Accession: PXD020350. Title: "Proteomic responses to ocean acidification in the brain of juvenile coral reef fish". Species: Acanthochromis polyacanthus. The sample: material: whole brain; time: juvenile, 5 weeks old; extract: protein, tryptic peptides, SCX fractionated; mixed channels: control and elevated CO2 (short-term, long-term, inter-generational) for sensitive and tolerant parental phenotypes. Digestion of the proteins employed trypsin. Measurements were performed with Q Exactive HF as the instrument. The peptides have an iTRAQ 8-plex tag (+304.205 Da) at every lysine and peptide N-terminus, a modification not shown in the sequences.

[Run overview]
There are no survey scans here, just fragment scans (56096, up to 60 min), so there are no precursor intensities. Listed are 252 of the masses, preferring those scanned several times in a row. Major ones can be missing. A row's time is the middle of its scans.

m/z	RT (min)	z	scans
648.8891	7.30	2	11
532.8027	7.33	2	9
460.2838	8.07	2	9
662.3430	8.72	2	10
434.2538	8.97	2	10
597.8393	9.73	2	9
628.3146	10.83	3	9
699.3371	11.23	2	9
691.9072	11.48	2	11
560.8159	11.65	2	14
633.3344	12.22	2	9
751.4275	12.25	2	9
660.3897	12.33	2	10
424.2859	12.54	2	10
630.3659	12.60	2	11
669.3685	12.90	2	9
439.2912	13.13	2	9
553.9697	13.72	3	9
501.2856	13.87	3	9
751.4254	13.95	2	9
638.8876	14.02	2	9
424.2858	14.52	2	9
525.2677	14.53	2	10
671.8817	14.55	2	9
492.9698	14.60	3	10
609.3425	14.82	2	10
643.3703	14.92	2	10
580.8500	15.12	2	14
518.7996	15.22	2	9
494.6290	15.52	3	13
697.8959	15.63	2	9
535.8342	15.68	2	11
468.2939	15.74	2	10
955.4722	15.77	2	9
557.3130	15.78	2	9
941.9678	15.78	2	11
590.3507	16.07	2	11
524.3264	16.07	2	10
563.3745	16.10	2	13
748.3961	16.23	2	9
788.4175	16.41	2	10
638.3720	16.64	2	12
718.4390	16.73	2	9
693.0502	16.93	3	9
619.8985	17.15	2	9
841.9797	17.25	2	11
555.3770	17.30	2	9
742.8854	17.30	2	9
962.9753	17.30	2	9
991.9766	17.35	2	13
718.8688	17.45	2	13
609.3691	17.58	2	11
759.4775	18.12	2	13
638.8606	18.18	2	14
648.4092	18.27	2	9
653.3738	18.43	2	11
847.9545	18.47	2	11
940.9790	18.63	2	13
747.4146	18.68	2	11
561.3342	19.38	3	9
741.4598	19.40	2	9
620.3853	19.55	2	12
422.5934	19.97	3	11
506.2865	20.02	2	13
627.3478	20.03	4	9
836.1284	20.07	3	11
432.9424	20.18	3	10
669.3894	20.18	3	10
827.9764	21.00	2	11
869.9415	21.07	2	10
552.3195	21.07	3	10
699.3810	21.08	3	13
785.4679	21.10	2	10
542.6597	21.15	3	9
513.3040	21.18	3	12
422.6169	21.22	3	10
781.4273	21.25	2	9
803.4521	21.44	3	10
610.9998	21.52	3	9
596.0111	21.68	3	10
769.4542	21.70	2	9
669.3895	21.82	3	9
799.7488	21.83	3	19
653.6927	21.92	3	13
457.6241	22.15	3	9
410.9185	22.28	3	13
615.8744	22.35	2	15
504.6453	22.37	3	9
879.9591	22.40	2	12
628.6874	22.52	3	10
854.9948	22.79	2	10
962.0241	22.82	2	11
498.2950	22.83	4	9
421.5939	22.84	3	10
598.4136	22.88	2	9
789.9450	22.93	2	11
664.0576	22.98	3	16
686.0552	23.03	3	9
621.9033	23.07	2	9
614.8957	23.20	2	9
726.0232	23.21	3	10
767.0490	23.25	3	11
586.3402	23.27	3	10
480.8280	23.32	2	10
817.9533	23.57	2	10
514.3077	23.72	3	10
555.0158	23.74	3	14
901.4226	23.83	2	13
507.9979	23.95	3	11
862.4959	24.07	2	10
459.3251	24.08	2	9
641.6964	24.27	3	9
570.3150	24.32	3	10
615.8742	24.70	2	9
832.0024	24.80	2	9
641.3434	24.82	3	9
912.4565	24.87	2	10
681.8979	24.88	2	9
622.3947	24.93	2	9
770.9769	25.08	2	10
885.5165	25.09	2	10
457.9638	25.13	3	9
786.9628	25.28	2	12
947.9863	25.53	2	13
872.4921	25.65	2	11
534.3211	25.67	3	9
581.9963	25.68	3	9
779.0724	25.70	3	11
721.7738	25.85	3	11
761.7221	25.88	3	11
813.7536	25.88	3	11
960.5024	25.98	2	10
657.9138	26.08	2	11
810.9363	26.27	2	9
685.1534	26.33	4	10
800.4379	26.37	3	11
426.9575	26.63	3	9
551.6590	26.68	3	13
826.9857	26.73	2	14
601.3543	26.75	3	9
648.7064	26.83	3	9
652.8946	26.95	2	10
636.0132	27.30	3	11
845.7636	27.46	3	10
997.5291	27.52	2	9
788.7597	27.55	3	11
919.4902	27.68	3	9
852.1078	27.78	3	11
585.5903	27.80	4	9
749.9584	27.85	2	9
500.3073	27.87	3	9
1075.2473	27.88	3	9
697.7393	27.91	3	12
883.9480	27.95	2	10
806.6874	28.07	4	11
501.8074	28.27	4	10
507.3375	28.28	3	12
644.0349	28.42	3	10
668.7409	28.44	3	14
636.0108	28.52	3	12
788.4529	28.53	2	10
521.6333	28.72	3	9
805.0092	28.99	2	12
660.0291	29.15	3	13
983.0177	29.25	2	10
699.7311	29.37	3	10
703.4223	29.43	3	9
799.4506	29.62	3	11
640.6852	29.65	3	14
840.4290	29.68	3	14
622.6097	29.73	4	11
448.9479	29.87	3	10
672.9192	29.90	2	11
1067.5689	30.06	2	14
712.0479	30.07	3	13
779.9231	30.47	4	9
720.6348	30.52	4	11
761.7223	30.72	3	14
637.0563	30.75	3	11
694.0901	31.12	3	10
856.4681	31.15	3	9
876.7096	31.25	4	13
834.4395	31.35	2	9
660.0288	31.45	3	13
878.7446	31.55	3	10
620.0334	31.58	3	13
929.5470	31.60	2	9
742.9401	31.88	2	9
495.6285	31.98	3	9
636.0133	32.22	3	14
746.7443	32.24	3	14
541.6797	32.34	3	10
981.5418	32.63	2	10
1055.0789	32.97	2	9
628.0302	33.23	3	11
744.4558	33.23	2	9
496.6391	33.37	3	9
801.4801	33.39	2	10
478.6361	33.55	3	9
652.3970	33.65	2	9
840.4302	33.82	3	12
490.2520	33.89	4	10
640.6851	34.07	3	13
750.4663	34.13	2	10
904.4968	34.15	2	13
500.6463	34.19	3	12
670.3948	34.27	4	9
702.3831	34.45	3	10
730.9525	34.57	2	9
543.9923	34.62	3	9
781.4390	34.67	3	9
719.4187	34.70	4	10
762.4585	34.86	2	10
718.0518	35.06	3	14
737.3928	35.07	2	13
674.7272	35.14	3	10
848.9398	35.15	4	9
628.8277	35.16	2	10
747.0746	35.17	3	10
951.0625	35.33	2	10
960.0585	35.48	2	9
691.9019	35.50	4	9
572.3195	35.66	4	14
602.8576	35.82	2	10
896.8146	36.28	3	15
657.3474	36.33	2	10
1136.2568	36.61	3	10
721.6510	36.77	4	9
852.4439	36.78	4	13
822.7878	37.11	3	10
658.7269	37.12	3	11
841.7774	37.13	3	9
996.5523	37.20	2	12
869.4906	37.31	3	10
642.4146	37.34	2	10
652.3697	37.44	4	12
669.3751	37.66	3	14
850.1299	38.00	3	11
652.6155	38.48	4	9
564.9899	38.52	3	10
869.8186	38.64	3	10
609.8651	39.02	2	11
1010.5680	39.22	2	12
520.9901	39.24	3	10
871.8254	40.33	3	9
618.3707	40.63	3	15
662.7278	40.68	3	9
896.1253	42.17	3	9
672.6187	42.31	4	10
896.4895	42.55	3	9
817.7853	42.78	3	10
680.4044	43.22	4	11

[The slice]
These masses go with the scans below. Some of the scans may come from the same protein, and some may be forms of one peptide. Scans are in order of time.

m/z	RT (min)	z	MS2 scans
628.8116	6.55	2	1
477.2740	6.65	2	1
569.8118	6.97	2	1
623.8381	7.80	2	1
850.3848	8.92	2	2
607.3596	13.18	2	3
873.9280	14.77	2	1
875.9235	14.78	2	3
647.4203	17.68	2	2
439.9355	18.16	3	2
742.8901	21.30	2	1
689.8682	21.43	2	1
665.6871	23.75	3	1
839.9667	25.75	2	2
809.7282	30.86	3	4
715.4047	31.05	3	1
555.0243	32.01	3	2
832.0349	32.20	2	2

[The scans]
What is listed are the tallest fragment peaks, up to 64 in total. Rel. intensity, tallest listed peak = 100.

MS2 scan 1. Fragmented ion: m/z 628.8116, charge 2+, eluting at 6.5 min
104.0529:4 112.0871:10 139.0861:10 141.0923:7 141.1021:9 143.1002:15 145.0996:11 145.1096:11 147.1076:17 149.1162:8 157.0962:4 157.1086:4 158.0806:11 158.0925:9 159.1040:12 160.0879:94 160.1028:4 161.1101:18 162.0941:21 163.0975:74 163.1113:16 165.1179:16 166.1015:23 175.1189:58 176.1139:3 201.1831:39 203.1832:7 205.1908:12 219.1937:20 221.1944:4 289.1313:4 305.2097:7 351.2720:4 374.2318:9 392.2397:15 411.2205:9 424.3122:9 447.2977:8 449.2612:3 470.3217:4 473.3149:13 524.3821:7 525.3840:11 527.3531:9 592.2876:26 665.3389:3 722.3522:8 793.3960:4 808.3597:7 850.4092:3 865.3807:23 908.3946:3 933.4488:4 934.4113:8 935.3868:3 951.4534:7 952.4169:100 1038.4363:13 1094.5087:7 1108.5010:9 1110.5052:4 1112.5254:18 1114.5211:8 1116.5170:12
Top candidate: SGSEGAGTMR (0.99)
Protein: Serine/threonine-protein kinase 3 (A0A3Q1GBB8)
Interpreted peaks:
m/z 104.0529: imm(M)
m/z 112.0871: imm(R-NH3)
m/z 157.1086: y1-H2O
m/z 158.0925: y1-NH3
m/z 175.1189: y1
m/z 289.1313: y2-NH3
m/z 305.2097: tag ion
m/z 392.2397: b1
m/z 449.2612: b2
m/z 592.2876: y6
m/z 665.3389: b4
m/z 722.3522: b5
m/z 793.3960: b6
m/z 808.3597: y8
m/z 850.4092: b7
m/z 865.3807: y9
m/z 933.4488: b8-H2O
m/z 951.4534: b8

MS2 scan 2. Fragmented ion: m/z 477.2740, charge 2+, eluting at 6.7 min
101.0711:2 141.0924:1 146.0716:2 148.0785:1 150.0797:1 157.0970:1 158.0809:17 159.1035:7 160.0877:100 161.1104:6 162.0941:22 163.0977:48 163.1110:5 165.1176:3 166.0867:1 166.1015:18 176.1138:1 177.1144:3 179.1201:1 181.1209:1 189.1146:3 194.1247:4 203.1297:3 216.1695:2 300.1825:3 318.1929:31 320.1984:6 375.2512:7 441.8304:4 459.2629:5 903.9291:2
Top candidate: no reliable match

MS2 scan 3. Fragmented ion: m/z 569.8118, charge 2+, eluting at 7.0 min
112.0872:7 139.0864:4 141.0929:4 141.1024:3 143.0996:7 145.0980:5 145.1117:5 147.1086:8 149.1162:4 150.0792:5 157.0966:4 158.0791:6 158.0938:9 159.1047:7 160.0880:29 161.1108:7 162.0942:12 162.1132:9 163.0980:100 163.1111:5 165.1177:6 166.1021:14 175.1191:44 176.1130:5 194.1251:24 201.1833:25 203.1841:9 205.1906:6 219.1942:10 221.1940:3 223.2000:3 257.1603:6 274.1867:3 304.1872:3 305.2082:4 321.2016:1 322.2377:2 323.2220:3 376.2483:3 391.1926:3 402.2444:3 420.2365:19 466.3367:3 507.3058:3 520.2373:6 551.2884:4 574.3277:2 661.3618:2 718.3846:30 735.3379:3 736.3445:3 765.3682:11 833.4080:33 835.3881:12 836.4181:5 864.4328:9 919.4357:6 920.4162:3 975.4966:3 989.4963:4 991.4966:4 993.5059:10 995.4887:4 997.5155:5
Top candidate: DGSGMLVR (0.35); alternatively GDSSVGGVR with an M+1 precursor (0.10)
Protein: Multiple PDZ domain crumbs cell polarity complex component (A0A3Q1FXU0), if the peptide is right
Interpreted peaks (best match):
m/z 112.0872: imm(R-NH3)
m/z 158.0938: y1-NH3
m/z 175.1191: y1
m/z 257.1603: y2-NH3
m/z 274.1867: y2
m/z 420.2365: b1

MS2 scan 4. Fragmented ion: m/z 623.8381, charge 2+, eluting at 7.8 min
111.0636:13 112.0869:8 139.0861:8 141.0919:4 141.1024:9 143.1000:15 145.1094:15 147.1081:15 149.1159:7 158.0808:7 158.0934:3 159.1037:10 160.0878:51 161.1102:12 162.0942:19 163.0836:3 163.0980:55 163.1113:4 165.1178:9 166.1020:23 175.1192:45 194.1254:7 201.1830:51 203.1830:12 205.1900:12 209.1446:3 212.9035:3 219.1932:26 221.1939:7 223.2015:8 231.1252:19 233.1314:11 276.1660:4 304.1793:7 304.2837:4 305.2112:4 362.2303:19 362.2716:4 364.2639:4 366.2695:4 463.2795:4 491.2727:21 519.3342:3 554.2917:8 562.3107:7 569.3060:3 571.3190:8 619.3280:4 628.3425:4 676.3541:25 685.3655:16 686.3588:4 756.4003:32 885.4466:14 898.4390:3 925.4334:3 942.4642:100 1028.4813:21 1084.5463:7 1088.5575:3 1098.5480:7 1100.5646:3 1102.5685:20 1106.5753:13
Top candidate: GEAGGPPTTR (0.99)
Protein: MTCL family member 3b (A0A3Q1EGX1)
Interpreted peaks:
m/z 112.0869: imm(R-NH3)
m/z 158.0934: y1-NH3
m/z 175.1192: y1
m/z 276.1660: y2
m/z 305.2112: tag ion
m/z 362.2303: b1
m/z 463.2795: a2
m/z 491.2727: b2
m/z 554.2917: y5-NH3
m/z 562.3107: b3
m/z 571.3190: y5
m/z 619.3280: b4
m/z 628.3425: y6
m/z 676.3541: b5
m/z 685.3655: y7
m/z 756.4003: y8
m/z 885.4466: y9

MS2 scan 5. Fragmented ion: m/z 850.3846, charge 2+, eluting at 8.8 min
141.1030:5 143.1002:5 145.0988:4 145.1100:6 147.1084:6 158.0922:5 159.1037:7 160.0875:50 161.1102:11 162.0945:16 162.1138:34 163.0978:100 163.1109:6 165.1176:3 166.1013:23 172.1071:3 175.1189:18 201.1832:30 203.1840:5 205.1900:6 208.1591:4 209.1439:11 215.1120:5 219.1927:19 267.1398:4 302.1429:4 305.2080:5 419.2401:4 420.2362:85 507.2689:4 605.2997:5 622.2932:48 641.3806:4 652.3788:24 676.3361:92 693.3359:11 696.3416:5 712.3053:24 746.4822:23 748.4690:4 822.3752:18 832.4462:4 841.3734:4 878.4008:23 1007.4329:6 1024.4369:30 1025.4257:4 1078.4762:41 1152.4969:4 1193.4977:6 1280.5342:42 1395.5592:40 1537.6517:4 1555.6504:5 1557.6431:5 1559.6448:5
Top candidate: DSDAESDAGGATSGR (0.99)
Protein: MTCL family member 3b (A0A3Q1EGX1)
Interpreted peaks:
m/z 158.0922: y1-NH3
m/z 175.1189: y1
m/z 215.1120: y2-NH3
m/z 302.1429: y3-NH3
m/z 420.2362: b1
m/z 507.2689: b2
m/z 605.2997: y7
m/z 622.2932: b3
m/z 676.3361: y8
m/z 693.3359: b4
m/z 822.3752: b5
m/z 841.3734: parent-H2O^2+
m/z 878.4008: y10
m/z 1007.4329: y11
m/z 1024.4369: b7
m/z 1078.4762: y12
m/z 1152.4969: b9
m/z 1193.4977: y13
m/z 1280.5342: b11

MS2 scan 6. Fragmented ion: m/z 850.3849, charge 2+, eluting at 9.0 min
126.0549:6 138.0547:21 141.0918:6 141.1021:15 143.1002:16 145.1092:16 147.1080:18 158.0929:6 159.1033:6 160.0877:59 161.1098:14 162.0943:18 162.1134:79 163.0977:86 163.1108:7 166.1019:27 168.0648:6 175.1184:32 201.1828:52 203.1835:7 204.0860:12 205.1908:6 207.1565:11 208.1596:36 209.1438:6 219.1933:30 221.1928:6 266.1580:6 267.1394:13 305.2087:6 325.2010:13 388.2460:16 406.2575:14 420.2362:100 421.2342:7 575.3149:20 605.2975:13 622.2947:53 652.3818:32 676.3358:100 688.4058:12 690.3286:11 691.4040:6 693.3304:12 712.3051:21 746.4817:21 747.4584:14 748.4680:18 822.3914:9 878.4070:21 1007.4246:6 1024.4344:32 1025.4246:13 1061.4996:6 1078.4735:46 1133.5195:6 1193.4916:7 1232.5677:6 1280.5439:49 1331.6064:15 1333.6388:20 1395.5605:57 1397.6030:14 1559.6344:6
Same precursor as scan 5 and at about the same time. Shared peaks include that scan's b11, y1, y7, y8, y10, y11, y12 and y13.
Top candidate: DSDAESDAGGATSGR (0.99)
Protein: MTCL family member 3b (A0A3Q1EGX1)
Interpreted peaks:
m/z 158.0929: y1-NH3
m/z 175.1184: y1
m/z 305.2087: tag ion
m/z 420.2362: b1
m/z 605.2975: y7
m/z 622.2947: b3
m/z 676.3358: y8
m/z 693.3304: b4
m/z 822.3914: b5
m/z 878.4070: y10
m/z 1007.4246: y11
m/z 1024.4344: b7
m/z 1078.4735: y12
m/z 1193.4916: y13
m/z 1280.5439: b11

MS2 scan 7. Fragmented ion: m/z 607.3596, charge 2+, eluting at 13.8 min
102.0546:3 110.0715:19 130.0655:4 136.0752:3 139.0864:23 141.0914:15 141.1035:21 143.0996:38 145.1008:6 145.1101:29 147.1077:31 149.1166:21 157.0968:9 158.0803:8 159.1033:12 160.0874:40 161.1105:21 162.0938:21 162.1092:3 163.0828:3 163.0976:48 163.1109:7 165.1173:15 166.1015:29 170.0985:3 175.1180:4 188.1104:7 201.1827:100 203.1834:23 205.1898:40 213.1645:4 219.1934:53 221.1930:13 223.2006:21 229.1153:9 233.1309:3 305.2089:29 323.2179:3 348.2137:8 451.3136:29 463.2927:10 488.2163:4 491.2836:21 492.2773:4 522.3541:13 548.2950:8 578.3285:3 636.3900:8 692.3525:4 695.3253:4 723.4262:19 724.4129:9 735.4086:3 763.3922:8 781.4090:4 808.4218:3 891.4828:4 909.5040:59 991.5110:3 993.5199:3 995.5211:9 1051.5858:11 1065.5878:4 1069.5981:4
Top candidate: unknown

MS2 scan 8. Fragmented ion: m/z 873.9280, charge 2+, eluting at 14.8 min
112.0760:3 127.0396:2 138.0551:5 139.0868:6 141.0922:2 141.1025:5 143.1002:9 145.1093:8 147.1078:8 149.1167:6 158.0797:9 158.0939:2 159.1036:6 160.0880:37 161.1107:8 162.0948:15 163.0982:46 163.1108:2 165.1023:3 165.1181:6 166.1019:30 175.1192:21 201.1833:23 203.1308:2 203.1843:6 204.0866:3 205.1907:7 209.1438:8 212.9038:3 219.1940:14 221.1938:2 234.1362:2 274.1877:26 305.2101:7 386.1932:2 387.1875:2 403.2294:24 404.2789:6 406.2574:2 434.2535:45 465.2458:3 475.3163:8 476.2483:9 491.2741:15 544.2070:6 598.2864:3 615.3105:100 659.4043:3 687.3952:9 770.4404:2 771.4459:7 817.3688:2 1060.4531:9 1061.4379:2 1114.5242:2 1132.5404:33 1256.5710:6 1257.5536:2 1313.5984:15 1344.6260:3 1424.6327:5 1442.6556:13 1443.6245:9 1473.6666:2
Top candidate: EGPVGGESDPDEVR (0.99)
Protein: MTCL family member 3b (A0A3Q1EGX1)
Interpreted peaks:
m/z 158.0939: y1-NH3
m/z 175.1192: y1
m/z 274.1877: y2
m/z 305.2101: tag ion
m/z 403.2294: y3
m/z 406.2574: a1
m/z 434.2535: b1
m/z 491.2741: b2
m/z 598.2864: y5-NH3
m/z 615.3105: y5
m/z 659.4043: a4
m/z 687.3952: b4
m/z 817.3688: y7
m/z 1060.4531: y10
m/z 1114.5242: b9-H2O
m/z 1132.5404: b9
m/z 1256.5710: y12
m/z 1313.5984: y13
m/z 1344.6260: b11
m/z 1473.6666: b12

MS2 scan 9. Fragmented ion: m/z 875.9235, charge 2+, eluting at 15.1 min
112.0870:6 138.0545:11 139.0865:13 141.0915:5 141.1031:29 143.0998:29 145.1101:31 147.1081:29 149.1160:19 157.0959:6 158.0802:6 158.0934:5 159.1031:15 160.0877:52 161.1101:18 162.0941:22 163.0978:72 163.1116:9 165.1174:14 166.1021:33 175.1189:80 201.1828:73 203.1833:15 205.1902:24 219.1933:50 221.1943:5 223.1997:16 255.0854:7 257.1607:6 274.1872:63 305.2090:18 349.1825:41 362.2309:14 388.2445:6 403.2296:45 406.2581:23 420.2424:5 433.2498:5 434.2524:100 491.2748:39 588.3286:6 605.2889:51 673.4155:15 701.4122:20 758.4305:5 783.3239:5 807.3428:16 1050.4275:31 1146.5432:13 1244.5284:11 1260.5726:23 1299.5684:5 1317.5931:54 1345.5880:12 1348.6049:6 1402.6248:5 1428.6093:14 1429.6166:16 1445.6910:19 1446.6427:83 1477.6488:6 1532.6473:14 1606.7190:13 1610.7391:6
Top candidate: EGPIGGESDSDEVR (0.99)
Protein: a variant or close relative of MTCL family member 3b (A0A3Q1EGX1)
Interpreted peaks:
m/z 112.0870: imm(R-NH3)
m/z 158.0934: y1-NH3
m/z 175.1189: y1
m/z 257.1607: y2-NH3
m/z 274.1872: y2
m/z 305.2090: tag ion
m/z 403.2296: y3
m/z 406.2581: a1
m/z 434.2524: b1
m/z 491.2748: b2
m/z 588.3286: b3
m/z 605.2889: y5
m/z 673.4155: a4
m/z 701.4122: b4
m/z 758.4305: b5
m/z 807.3428: y7
m/z 1050.4275: y10
m/z 1146.5432: b9
m/z 1260.5726: y12
m/z 1299.5684: y13-H2O
m/z 1317.5931: y13
m/z 1348.6049: b11
m/z 1477.6488: b12

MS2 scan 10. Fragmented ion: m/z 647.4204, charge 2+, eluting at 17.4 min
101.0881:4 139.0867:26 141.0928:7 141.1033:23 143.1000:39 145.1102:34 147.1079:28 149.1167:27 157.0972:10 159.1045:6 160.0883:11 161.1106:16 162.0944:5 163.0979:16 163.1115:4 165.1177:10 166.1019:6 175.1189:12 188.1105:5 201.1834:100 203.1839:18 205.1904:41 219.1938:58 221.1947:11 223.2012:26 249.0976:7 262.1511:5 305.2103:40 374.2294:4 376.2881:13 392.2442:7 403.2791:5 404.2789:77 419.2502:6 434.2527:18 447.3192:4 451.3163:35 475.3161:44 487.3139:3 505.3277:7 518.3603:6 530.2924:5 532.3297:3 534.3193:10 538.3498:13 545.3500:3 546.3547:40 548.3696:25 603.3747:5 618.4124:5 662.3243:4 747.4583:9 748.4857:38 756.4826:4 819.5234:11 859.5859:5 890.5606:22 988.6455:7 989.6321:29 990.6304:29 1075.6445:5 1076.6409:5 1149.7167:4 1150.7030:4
Top candidate: VAAPLSK (0.99)
Protein: Flotillin (FLOT2, A0A3Q1F5M2)
Interpreted peaks:
m/z 305.2103: tag ion
m/z 376.2881: a1
m/z 404.2789: b1
m/z 447.3192: a2
m/z 451.3163: y1
m/z 475.3161: b2
m/z 518.3603: a3
m/z 538.3498: y2
m/z 546.3547: b3
m/z 748.4857: y4
m/z 819.5234: y5
m/z 890.5606: y6

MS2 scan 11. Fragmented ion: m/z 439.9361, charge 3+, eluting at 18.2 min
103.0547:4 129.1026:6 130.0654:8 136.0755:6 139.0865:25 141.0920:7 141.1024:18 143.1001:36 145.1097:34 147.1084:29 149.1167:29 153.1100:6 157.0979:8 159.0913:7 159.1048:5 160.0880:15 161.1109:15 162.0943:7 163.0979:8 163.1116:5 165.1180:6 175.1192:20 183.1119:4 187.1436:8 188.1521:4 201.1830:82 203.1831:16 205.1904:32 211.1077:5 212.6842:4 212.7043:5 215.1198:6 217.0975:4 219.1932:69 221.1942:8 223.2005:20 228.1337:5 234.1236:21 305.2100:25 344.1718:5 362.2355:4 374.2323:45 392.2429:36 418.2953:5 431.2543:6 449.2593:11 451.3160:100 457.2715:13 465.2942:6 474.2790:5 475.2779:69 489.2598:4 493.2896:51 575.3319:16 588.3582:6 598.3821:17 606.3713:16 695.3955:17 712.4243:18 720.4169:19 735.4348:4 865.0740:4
Top candidate: GSGTLFK (0.50)
Protein: N-acetylglutamate synthase, mitochondrial (A0A3Q1GAI8), if the peptide is right
Interpreted peaks:
m/z 305.2100: tag ion
m/z 362.2355: b1
m/z 431.2543: b2-H2O
m/z 449.2593: b2
m/z 451.3160: y1
m/z 598.3821: y2
m/z 720.4169: b5

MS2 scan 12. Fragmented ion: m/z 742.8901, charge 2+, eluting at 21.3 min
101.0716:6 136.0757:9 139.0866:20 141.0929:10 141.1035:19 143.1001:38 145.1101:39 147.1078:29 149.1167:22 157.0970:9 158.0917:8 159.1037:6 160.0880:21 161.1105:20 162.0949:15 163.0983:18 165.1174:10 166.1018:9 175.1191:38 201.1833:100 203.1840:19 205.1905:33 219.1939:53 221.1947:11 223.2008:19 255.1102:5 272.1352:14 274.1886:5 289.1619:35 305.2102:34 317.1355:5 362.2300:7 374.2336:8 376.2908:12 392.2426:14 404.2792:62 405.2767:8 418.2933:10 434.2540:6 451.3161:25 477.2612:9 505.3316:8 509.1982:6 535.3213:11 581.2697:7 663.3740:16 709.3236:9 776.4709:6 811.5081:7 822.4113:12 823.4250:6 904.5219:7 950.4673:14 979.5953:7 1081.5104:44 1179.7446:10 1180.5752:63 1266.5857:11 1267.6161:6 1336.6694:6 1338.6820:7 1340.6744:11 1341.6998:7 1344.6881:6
Top candidate: VMQLQYENR (0.90)
Protein: MTCL family member 3b (A0A3Q1EGX1)
Interpreted peaks:
m/z 101.0716: imm(Q)
m/z 136.0757: imm(Y)
m/z 158.0917: y1-NH3
m/z 175.1191: y1
m/z 272.1352: y2-NH3
m/z 289.1619: y2
m/z 305.2102: tag ion
m/z 404.2792: b1
m/z 535.3213: b2
m/z 581.2697: y4
m/z 663.3740: b3
m/z 709.3236: y5
m/z 776.4709: b4
m/z 822.4113: y6
m/z 904.5219: b5
m/z 950.4673: y7
m/z 1081.5104: y8

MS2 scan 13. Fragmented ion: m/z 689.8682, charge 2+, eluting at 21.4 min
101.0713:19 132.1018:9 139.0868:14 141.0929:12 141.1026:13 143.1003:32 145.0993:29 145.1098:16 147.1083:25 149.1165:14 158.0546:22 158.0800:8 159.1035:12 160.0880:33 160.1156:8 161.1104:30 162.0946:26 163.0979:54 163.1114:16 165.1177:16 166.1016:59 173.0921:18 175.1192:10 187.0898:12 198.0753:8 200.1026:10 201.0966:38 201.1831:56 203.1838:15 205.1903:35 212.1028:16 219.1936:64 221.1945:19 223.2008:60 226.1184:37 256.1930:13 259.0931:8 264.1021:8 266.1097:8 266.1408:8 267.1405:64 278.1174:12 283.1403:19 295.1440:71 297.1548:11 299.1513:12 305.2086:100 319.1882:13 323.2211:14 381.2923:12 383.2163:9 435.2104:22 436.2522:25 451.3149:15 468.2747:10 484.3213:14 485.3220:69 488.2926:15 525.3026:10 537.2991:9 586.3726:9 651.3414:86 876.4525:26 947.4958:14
Top candidate: MTNPQAQTAI (0.90)
Protein: Flotillin (FLOT2, A0A3Q1F5M2)
Interpreted peaks:
m/z 101.0713: imm(Q)
m/z 132.1018: y1
m/z 436.2522: b1
m/z 537.2991: b2
m/z 651.3414: b3
m/z 876.4525: b5
m/z 947.4958: b6

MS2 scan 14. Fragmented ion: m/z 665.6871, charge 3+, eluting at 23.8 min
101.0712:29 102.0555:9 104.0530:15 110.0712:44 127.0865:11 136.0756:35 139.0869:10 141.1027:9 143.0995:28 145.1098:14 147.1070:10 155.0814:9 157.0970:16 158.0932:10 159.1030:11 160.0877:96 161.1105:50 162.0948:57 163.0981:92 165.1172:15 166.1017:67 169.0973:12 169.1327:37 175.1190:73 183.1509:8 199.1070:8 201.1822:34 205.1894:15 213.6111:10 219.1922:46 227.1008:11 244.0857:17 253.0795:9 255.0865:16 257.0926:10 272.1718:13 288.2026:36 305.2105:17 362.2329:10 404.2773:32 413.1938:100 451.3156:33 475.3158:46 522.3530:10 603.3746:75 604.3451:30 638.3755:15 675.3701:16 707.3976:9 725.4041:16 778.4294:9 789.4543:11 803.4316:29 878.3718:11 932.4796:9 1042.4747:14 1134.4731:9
Top candidate: GLYSPSGPEGAASSALAR (0.99)
Protein: MTCL family member 3b (A0A3Q1EGX1)
Interpreted peaks:
m/z 102.0555: imm(E)
m/z 136.0756: imm(Y)
m/z 158.0932: y1-NH3
m/z 175.1190: y1
m/z 305.2105: tag ion
m/z 362.2329: b1
m/z 475.3158: b2
m/z 604.3451: y6
m/z 638.3755: b3
m/z 675.3701: y7
m/z 707.3976: b4-H2O
m/z 725.4041: b4
m/z 803.4316: y9
m/z 932.4796: y10

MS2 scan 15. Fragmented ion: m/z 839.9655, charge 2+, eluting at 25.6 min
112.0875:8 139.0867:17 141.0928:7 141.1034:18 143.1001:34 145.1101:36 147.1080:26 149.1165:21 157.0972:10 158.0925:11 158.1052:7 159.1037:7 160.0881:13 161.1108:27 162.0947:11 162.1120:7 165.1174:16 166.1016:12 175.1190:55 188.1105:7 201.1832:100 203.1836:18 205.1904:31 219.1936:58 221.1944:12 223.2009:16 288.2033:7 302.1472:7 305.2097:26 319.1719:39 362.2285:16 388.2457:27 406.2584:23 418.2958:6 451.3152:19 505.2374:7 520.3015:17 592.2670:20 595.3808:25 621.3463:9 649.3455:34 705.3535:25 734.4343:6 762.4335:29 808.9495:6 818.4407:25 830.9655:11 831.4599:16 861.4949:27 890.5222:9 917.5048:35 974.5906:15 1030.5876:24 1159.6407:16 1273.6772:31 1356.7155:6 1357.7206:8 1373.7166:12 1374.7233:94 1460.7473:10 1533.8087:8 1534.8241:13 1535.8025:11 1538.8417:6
Top candidate: TNEIVILSGEGSR (0.99)
Protein: Flotillin (FLOT2, A0A3Q1F5M2)
Interpreted peaks:
m/z 112.0875: imm(R-NH3)
m/z 158.0925: y1-NH3
m/z 175.1190: y1
m/z 302.1472: y3-NH3
m/z 319.1719: y3
m/z 406.2584: b1
m/z 505.2374: y5
m/z 520.3015: b2
m/z 592.2670: y6
m/z 621.3463: a3
m/z 649.3455: b3
m/z 705.3535: y7
m/z 734.4343: a4
m/z 762.4335: b4
m/z 818.4407: y8
m/z 830.9655: parent-H2O^2+
m/z 831.4599: parent-NH3^2+
m/z 861.4949: b5
m/z 917.5048: y9
m/z 974.5906: b6
m/z 1030.5876: y10
m/z 1159.6407: y11
m/z 1273.6772: y12

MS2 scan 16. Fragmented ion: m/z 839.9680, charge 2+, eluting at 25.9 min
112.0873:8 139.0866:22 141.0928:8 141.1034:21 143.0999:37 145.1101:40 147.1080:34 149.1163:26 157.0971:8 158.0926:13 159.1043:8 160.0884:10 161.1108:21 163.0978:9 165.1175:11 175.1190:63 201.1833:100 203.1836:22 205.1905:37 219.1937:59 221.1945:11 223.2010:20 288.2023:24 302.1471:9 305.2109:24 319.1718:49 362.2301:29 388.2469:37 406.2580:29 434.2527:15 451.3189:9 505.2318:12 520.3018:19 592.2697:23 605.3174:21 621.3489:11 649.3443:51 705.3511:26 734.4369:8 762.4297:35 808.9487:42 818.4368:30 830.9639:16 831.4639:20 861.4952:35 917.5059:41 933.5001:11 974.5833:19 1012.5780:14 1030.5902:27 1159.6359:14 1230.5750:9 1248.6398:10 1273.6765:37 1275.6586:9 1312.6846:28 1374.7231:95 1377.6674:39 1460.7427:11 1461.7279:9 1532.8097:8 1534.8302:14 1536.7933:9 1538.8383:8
The same precursor as scan 15 and at about the same time. Recurring here: scan 15's y5, y6, y7, y8, y9, y10, y11 and y12.
Top candidate: TNEIVILSGEGSR (0.99)
Protein: Flotillin (FLOT2, A0A3Q1F5M2)
Interpreted peaks:
m/z 112.0873: imm(R-NH3)
m/z 158.0926: y1-NH3
m/z 175.1190: y1
m/z 302.1471: y3-NH3
m/z 305.2109: tag ion
m/z 319.1718: y3
m/z 406.2580: b1
m/z 505.2318: y5
m/z 520.3018: b2
m/z 592.2697: y6
m/z 621.3489: a3
m/z 649.3443: b3
m/z 705.3511: y7
m/z 734.4369: a4
m/z 762.4297: b4
m/z 818.4368: y8
m/z 830.9639: parent-H2O^2+
m/z 831.4639: parent-NH3^2+
m/z 861.4952: b5
m/z 917.5059: y9
m/z 974.5833: b6
m/z 1012.5780: y10-H2O
m/z 1030.5902: y10
m/z 1159.6359: y11
m/z 1273.6765: y12

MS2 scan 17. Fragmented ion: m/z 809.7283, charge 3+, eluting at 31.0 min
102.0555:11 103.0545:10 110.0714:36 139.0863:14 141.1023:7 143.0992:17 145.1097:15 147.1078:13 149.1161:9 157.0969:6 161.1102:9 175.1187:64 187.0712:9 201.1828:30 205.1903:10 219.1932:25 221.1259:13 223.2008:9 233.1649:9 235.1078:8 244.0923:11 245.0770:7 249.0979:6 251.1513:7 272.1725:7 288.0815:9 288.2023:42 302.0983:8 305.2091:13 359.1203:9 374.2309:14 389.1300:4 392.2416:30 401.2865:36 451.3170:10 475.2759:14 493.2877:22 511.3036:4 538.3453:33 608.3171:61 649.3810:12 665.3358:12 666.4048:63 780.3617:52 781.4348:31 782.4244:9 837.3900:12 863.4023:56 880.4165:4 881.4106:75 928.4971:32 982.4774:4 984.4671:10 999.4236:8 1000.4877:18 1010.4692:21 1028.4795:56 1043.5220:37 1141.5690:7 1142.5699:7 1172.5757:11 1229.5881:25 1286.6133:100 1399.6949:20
Top candidate: none found

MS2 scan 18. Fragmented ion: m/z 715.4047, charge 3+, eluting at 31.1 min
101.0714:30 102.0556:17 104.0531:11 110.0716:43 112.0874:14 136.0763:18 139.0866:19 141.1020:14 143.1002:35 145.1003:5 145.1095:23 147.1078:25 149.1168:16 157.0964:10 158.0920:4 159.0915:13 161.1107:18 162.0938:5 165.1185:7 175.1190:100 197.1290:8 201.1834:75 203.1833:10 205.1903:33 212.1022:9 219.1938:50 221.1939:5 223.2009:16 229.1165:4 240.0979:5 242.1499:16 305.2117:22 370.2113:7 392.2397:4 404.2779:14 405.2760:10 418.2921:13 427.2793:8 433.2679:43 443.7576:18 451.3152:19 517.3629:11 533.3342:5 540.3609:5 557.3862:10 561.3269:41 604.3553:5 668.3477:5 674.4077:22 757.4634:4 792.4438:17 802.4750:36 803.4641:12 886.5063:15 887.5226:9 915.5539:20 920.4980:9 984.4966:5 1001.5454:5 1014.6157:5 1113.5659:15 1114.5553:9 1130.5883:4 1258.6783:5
Top candidate: QQLQLVEDEAELLRR (0.99)
Protein: MTCL family member 3b (A0A3Q1EGX1)
Interpreted peaks:
m/z 101.0714: imm(Q)
m/z 102.0556: imm(E)
m/z 112.0874: imm(R-NH3)
m/z 158.0920: y1-NH3
m/z 175.1190: y1
m/z 305.2117: tag ion
m/z 405.2760: a1
m/z 427.2793: y3-NH3
m/z 433.2679: b1
m/z 443.7576: y7^2+
m/z 533.3342: a2
m/z 540.3609: y4-NH3
m/z 557.3862: y4
m/z 561.3269: b2
m/z 674.4077: b3
m/z 757.4634: y6
m/z 792.4438: y13^2+
m/z 802.4750: b4
m/z 886.5063: y7
m/z 915.5539: b5
m/z 984.4966: y8-NH3
m/z 1001.5454: y8
m/z 1014.6157: b6
m/z 1113.5659: y9-NH3
m/z 1130.5883: y9
m/z 1258.6783: b8

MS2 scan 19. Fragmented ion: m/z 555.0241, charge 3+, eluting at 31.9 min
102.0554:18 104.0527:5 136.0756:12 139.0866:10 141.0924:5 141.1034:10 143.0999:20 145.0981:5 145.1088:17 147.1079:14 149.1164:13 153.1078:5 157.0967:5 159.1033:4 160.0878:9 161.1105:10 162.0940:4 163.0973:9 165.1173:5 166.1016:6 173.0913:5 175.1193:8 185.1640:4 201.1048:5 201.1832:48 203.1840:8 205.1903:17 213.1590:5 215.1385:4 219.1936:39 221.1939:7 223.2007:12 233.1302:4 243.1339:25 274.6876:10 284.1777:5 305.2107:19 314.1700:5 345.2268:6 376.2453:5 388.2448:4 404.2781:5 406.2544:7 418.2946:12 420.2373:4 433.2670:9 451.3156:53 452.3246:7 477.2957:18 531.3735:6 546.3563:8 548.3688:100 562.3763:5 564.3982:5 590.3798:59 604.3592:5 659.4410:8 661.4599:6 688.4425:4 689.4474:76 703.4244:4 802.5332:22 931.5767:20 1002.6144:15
Top candidate: TALVLEALPK (0.99)
Protein: Flotillin (FLOT2, A0A3Q1F5M2)
Interpreted peaks:
m/z 102.0554: imm(E)
m/z 185.1640: internal LV-CO
m/z 213.1590: internal LV
m/z 215.1385: internal LE-CO
m/z 243.1339: internal LE
m/z 274.6876: y2^2+
m/z 305.2107: tag ion
m/z 314.1700: internal LEA
m/z 406.2544: b1
m/z 451.3156: y1
m/z 477.2957: b2
m/z 548.3688: y2
m/z 562.3763: a3
m/z 590.3798: b3
m/z 661.4599: y3
m/z 689.4474: b4
m/z 802.5332: b5
m/z 931.5767: b6
m/z 1002.6144: b7

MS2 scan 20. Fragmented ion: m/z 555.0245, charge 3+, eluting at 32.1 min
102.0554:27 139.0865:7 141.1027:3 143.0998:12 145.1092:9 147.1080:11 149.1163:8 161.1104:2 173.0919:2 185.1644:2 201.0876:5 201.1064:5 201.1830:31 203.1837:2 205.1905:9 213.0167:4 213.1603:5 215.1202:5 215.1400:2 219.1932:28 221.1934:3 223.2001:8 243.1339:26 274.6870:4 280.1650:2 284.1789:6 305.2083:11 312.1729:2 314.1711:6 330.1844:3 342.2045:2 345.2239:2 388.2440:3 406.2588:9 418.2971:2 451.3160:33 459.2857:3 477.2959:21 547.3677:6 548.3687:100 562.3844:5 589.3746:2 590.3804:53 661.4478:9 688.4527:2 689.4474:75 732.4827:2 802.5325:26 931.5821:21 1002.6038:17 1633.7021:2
Same precursor as scan 19 and at about the same time. Shared peaks include scan 19's b4, b5, b6, b7, y1, y2, y2^2+ and y3.
Top candidate: TALVLEALPK (0.99)
Protein: Flotillin (FLOT2, A0A3Q1F5M2)
Interpreted peaks:
m/z 102.0554: imm(E)
m/z 173.0919: internal EA-CO
m/z 185.1644: internal LV-CO
m/z 201.0876: internal EA
m/z 213.1603: internal LV
m/z 215.1400: internal LE-CO
m/z 243.1339: internal LE
m/z 274.6870: y2^2+
m/z 314.1711: internal LEA
m/z 406.2588: b1
m/z 451.3160: y1
m/z 459.2857: b2-H2O
m/z 477.2959: b2
m/z 548.3687: y2
m/z 562.3844: a3
m/z 590.3804: b3
m/z 661.4478: y3
m/z 689.4474: b4
m/z 732.4827: y4
m/z 802.5325: b5
m/z 931.5821: b6
m/z 1002.6038: b7

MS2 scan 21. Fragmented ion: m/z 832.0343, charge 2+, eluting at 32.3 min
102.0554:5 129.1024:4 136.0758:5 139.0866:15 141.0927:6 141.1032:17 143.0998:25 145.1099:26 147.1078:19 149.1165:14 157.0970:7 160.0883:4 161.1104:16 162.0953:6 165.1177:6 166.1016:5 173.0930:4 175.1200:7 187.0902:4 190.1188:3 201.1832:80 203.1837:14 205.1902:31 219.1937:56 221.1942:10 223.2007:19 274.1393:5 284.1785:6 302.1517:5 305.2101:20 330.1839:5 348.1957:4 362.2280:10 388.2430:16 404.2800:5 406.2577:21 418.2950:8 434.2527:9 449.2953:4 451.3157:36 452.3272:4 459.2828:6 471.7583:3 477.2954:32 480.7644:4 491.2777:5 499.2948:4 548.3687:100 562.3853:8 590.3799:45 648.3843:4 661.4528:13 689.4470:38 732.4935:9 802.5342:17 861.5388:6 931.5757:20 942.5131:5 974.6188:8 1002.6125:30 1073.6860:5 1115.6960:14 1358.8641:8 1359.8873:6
The same neutral mass as scan 20, at another charge and at about the same time. Recurring here: that scan's b4, b5, b6, b7, y1, y2, y3 and y4.
Top candidate: TALVLEALPK (0.99)
Protein: Flotillin (FLOT2, A0A3Q1F5M2)
Interpreted peaks:
m/z 102.0554: imm(E)
m/z 305.2101: tag ion
m/z 406.2577: b1
m/z 451.3157: y1
m/z 459.2828: b2-H2O
m/z 477.2954: b2
m/z 548.3687: y2
m/z 562.3853: a3
m/z 590.3799: b3
m/z 661.4528: y3
m/z 689.4470: b4
m/z 732.4935: y4
m/z 802.5342: b5
m/z 861.5388: y5
m/z 931.5757: b6
m/z 974.6188: y6
m/z 1002.6125: b7
m/z 1073.6860: y7
m/z 1115.6960: b8

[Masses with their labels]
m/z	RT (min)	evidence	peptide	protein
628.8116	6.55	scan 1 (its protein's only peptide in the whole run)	SGSEGAGTMR	Serine/threonine-protein kinase 3 (A0A3Q1GBB8) (rests on one peptide)
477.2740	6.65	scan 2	unlabelled	-
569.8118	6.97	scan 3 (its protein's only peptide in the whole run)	DGSGMLVR (only a guess)	Multiple PDZ domain crumbs cell polarity complex component (A0A3Q1FXU0), if the peptide is right (rests on one peptide)
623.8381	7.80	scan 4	GEAGGPPTTR	MTCL family member 3b (A0A3Q1EGX1)
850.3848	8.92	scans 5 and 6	DSDAESDAGGATSGR	MTCL family member 3b (A0A3Q1EGX1)
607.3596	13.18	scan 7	unlabelled	-
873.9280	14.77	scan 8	EGPVGGESDPDEVR	MTCL family member 3b (A0A3Q1EGX1)
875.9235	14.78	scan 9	EGPIGGESDSDEVR	a variant or close relative of MTCL family member 3b (A0A3Q1EGX1)
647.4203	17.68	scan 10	VAAPLSK	FLOT2
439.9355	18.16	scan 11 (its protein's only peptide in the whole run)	GSGTLFK (only a guess)	N-acetylglutamate synthase, mitochondrial (A0A3Q1GAI8), if the peptide is right (rests on one peptide)
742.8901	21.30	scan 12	VMQLQYENR	MTCL family member 3b (A0A3Q1EGX1)
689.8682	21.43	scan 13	MTNPQAQTAI	FLOT2
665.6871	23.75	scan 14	GLYSPSGPEGAASSALAR	MTCL family member 3b (A0A3Q1EGX1)
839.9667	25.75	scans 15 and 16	TNEIVILSGEGSR	FLOT2
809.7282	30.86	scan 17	unlabelled	-
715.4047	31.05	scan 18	QQLQLVEDEAELLRR	MTCL family member 3b (A0A3Q1EGX1)
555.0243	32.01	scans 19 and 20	TALVLEALPK	FLOT2
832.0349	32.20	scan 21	TALVLEALPK	FLOT2

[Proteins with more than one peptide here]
- Scans 4, 5, 6, 8, 9, 12, 14 and 18: 7 peptides of MTCL family member 3b (A0A3Q1EGX1) or of its close relatives.
- Scans 10, 13, 15, 16, 19, 20 and 21: 4 peptides of Flotillin (FLOT2, A0A3Q1F5M2). These scans cover residues 357-366, 371-390 and 423-432 of its 432 residues.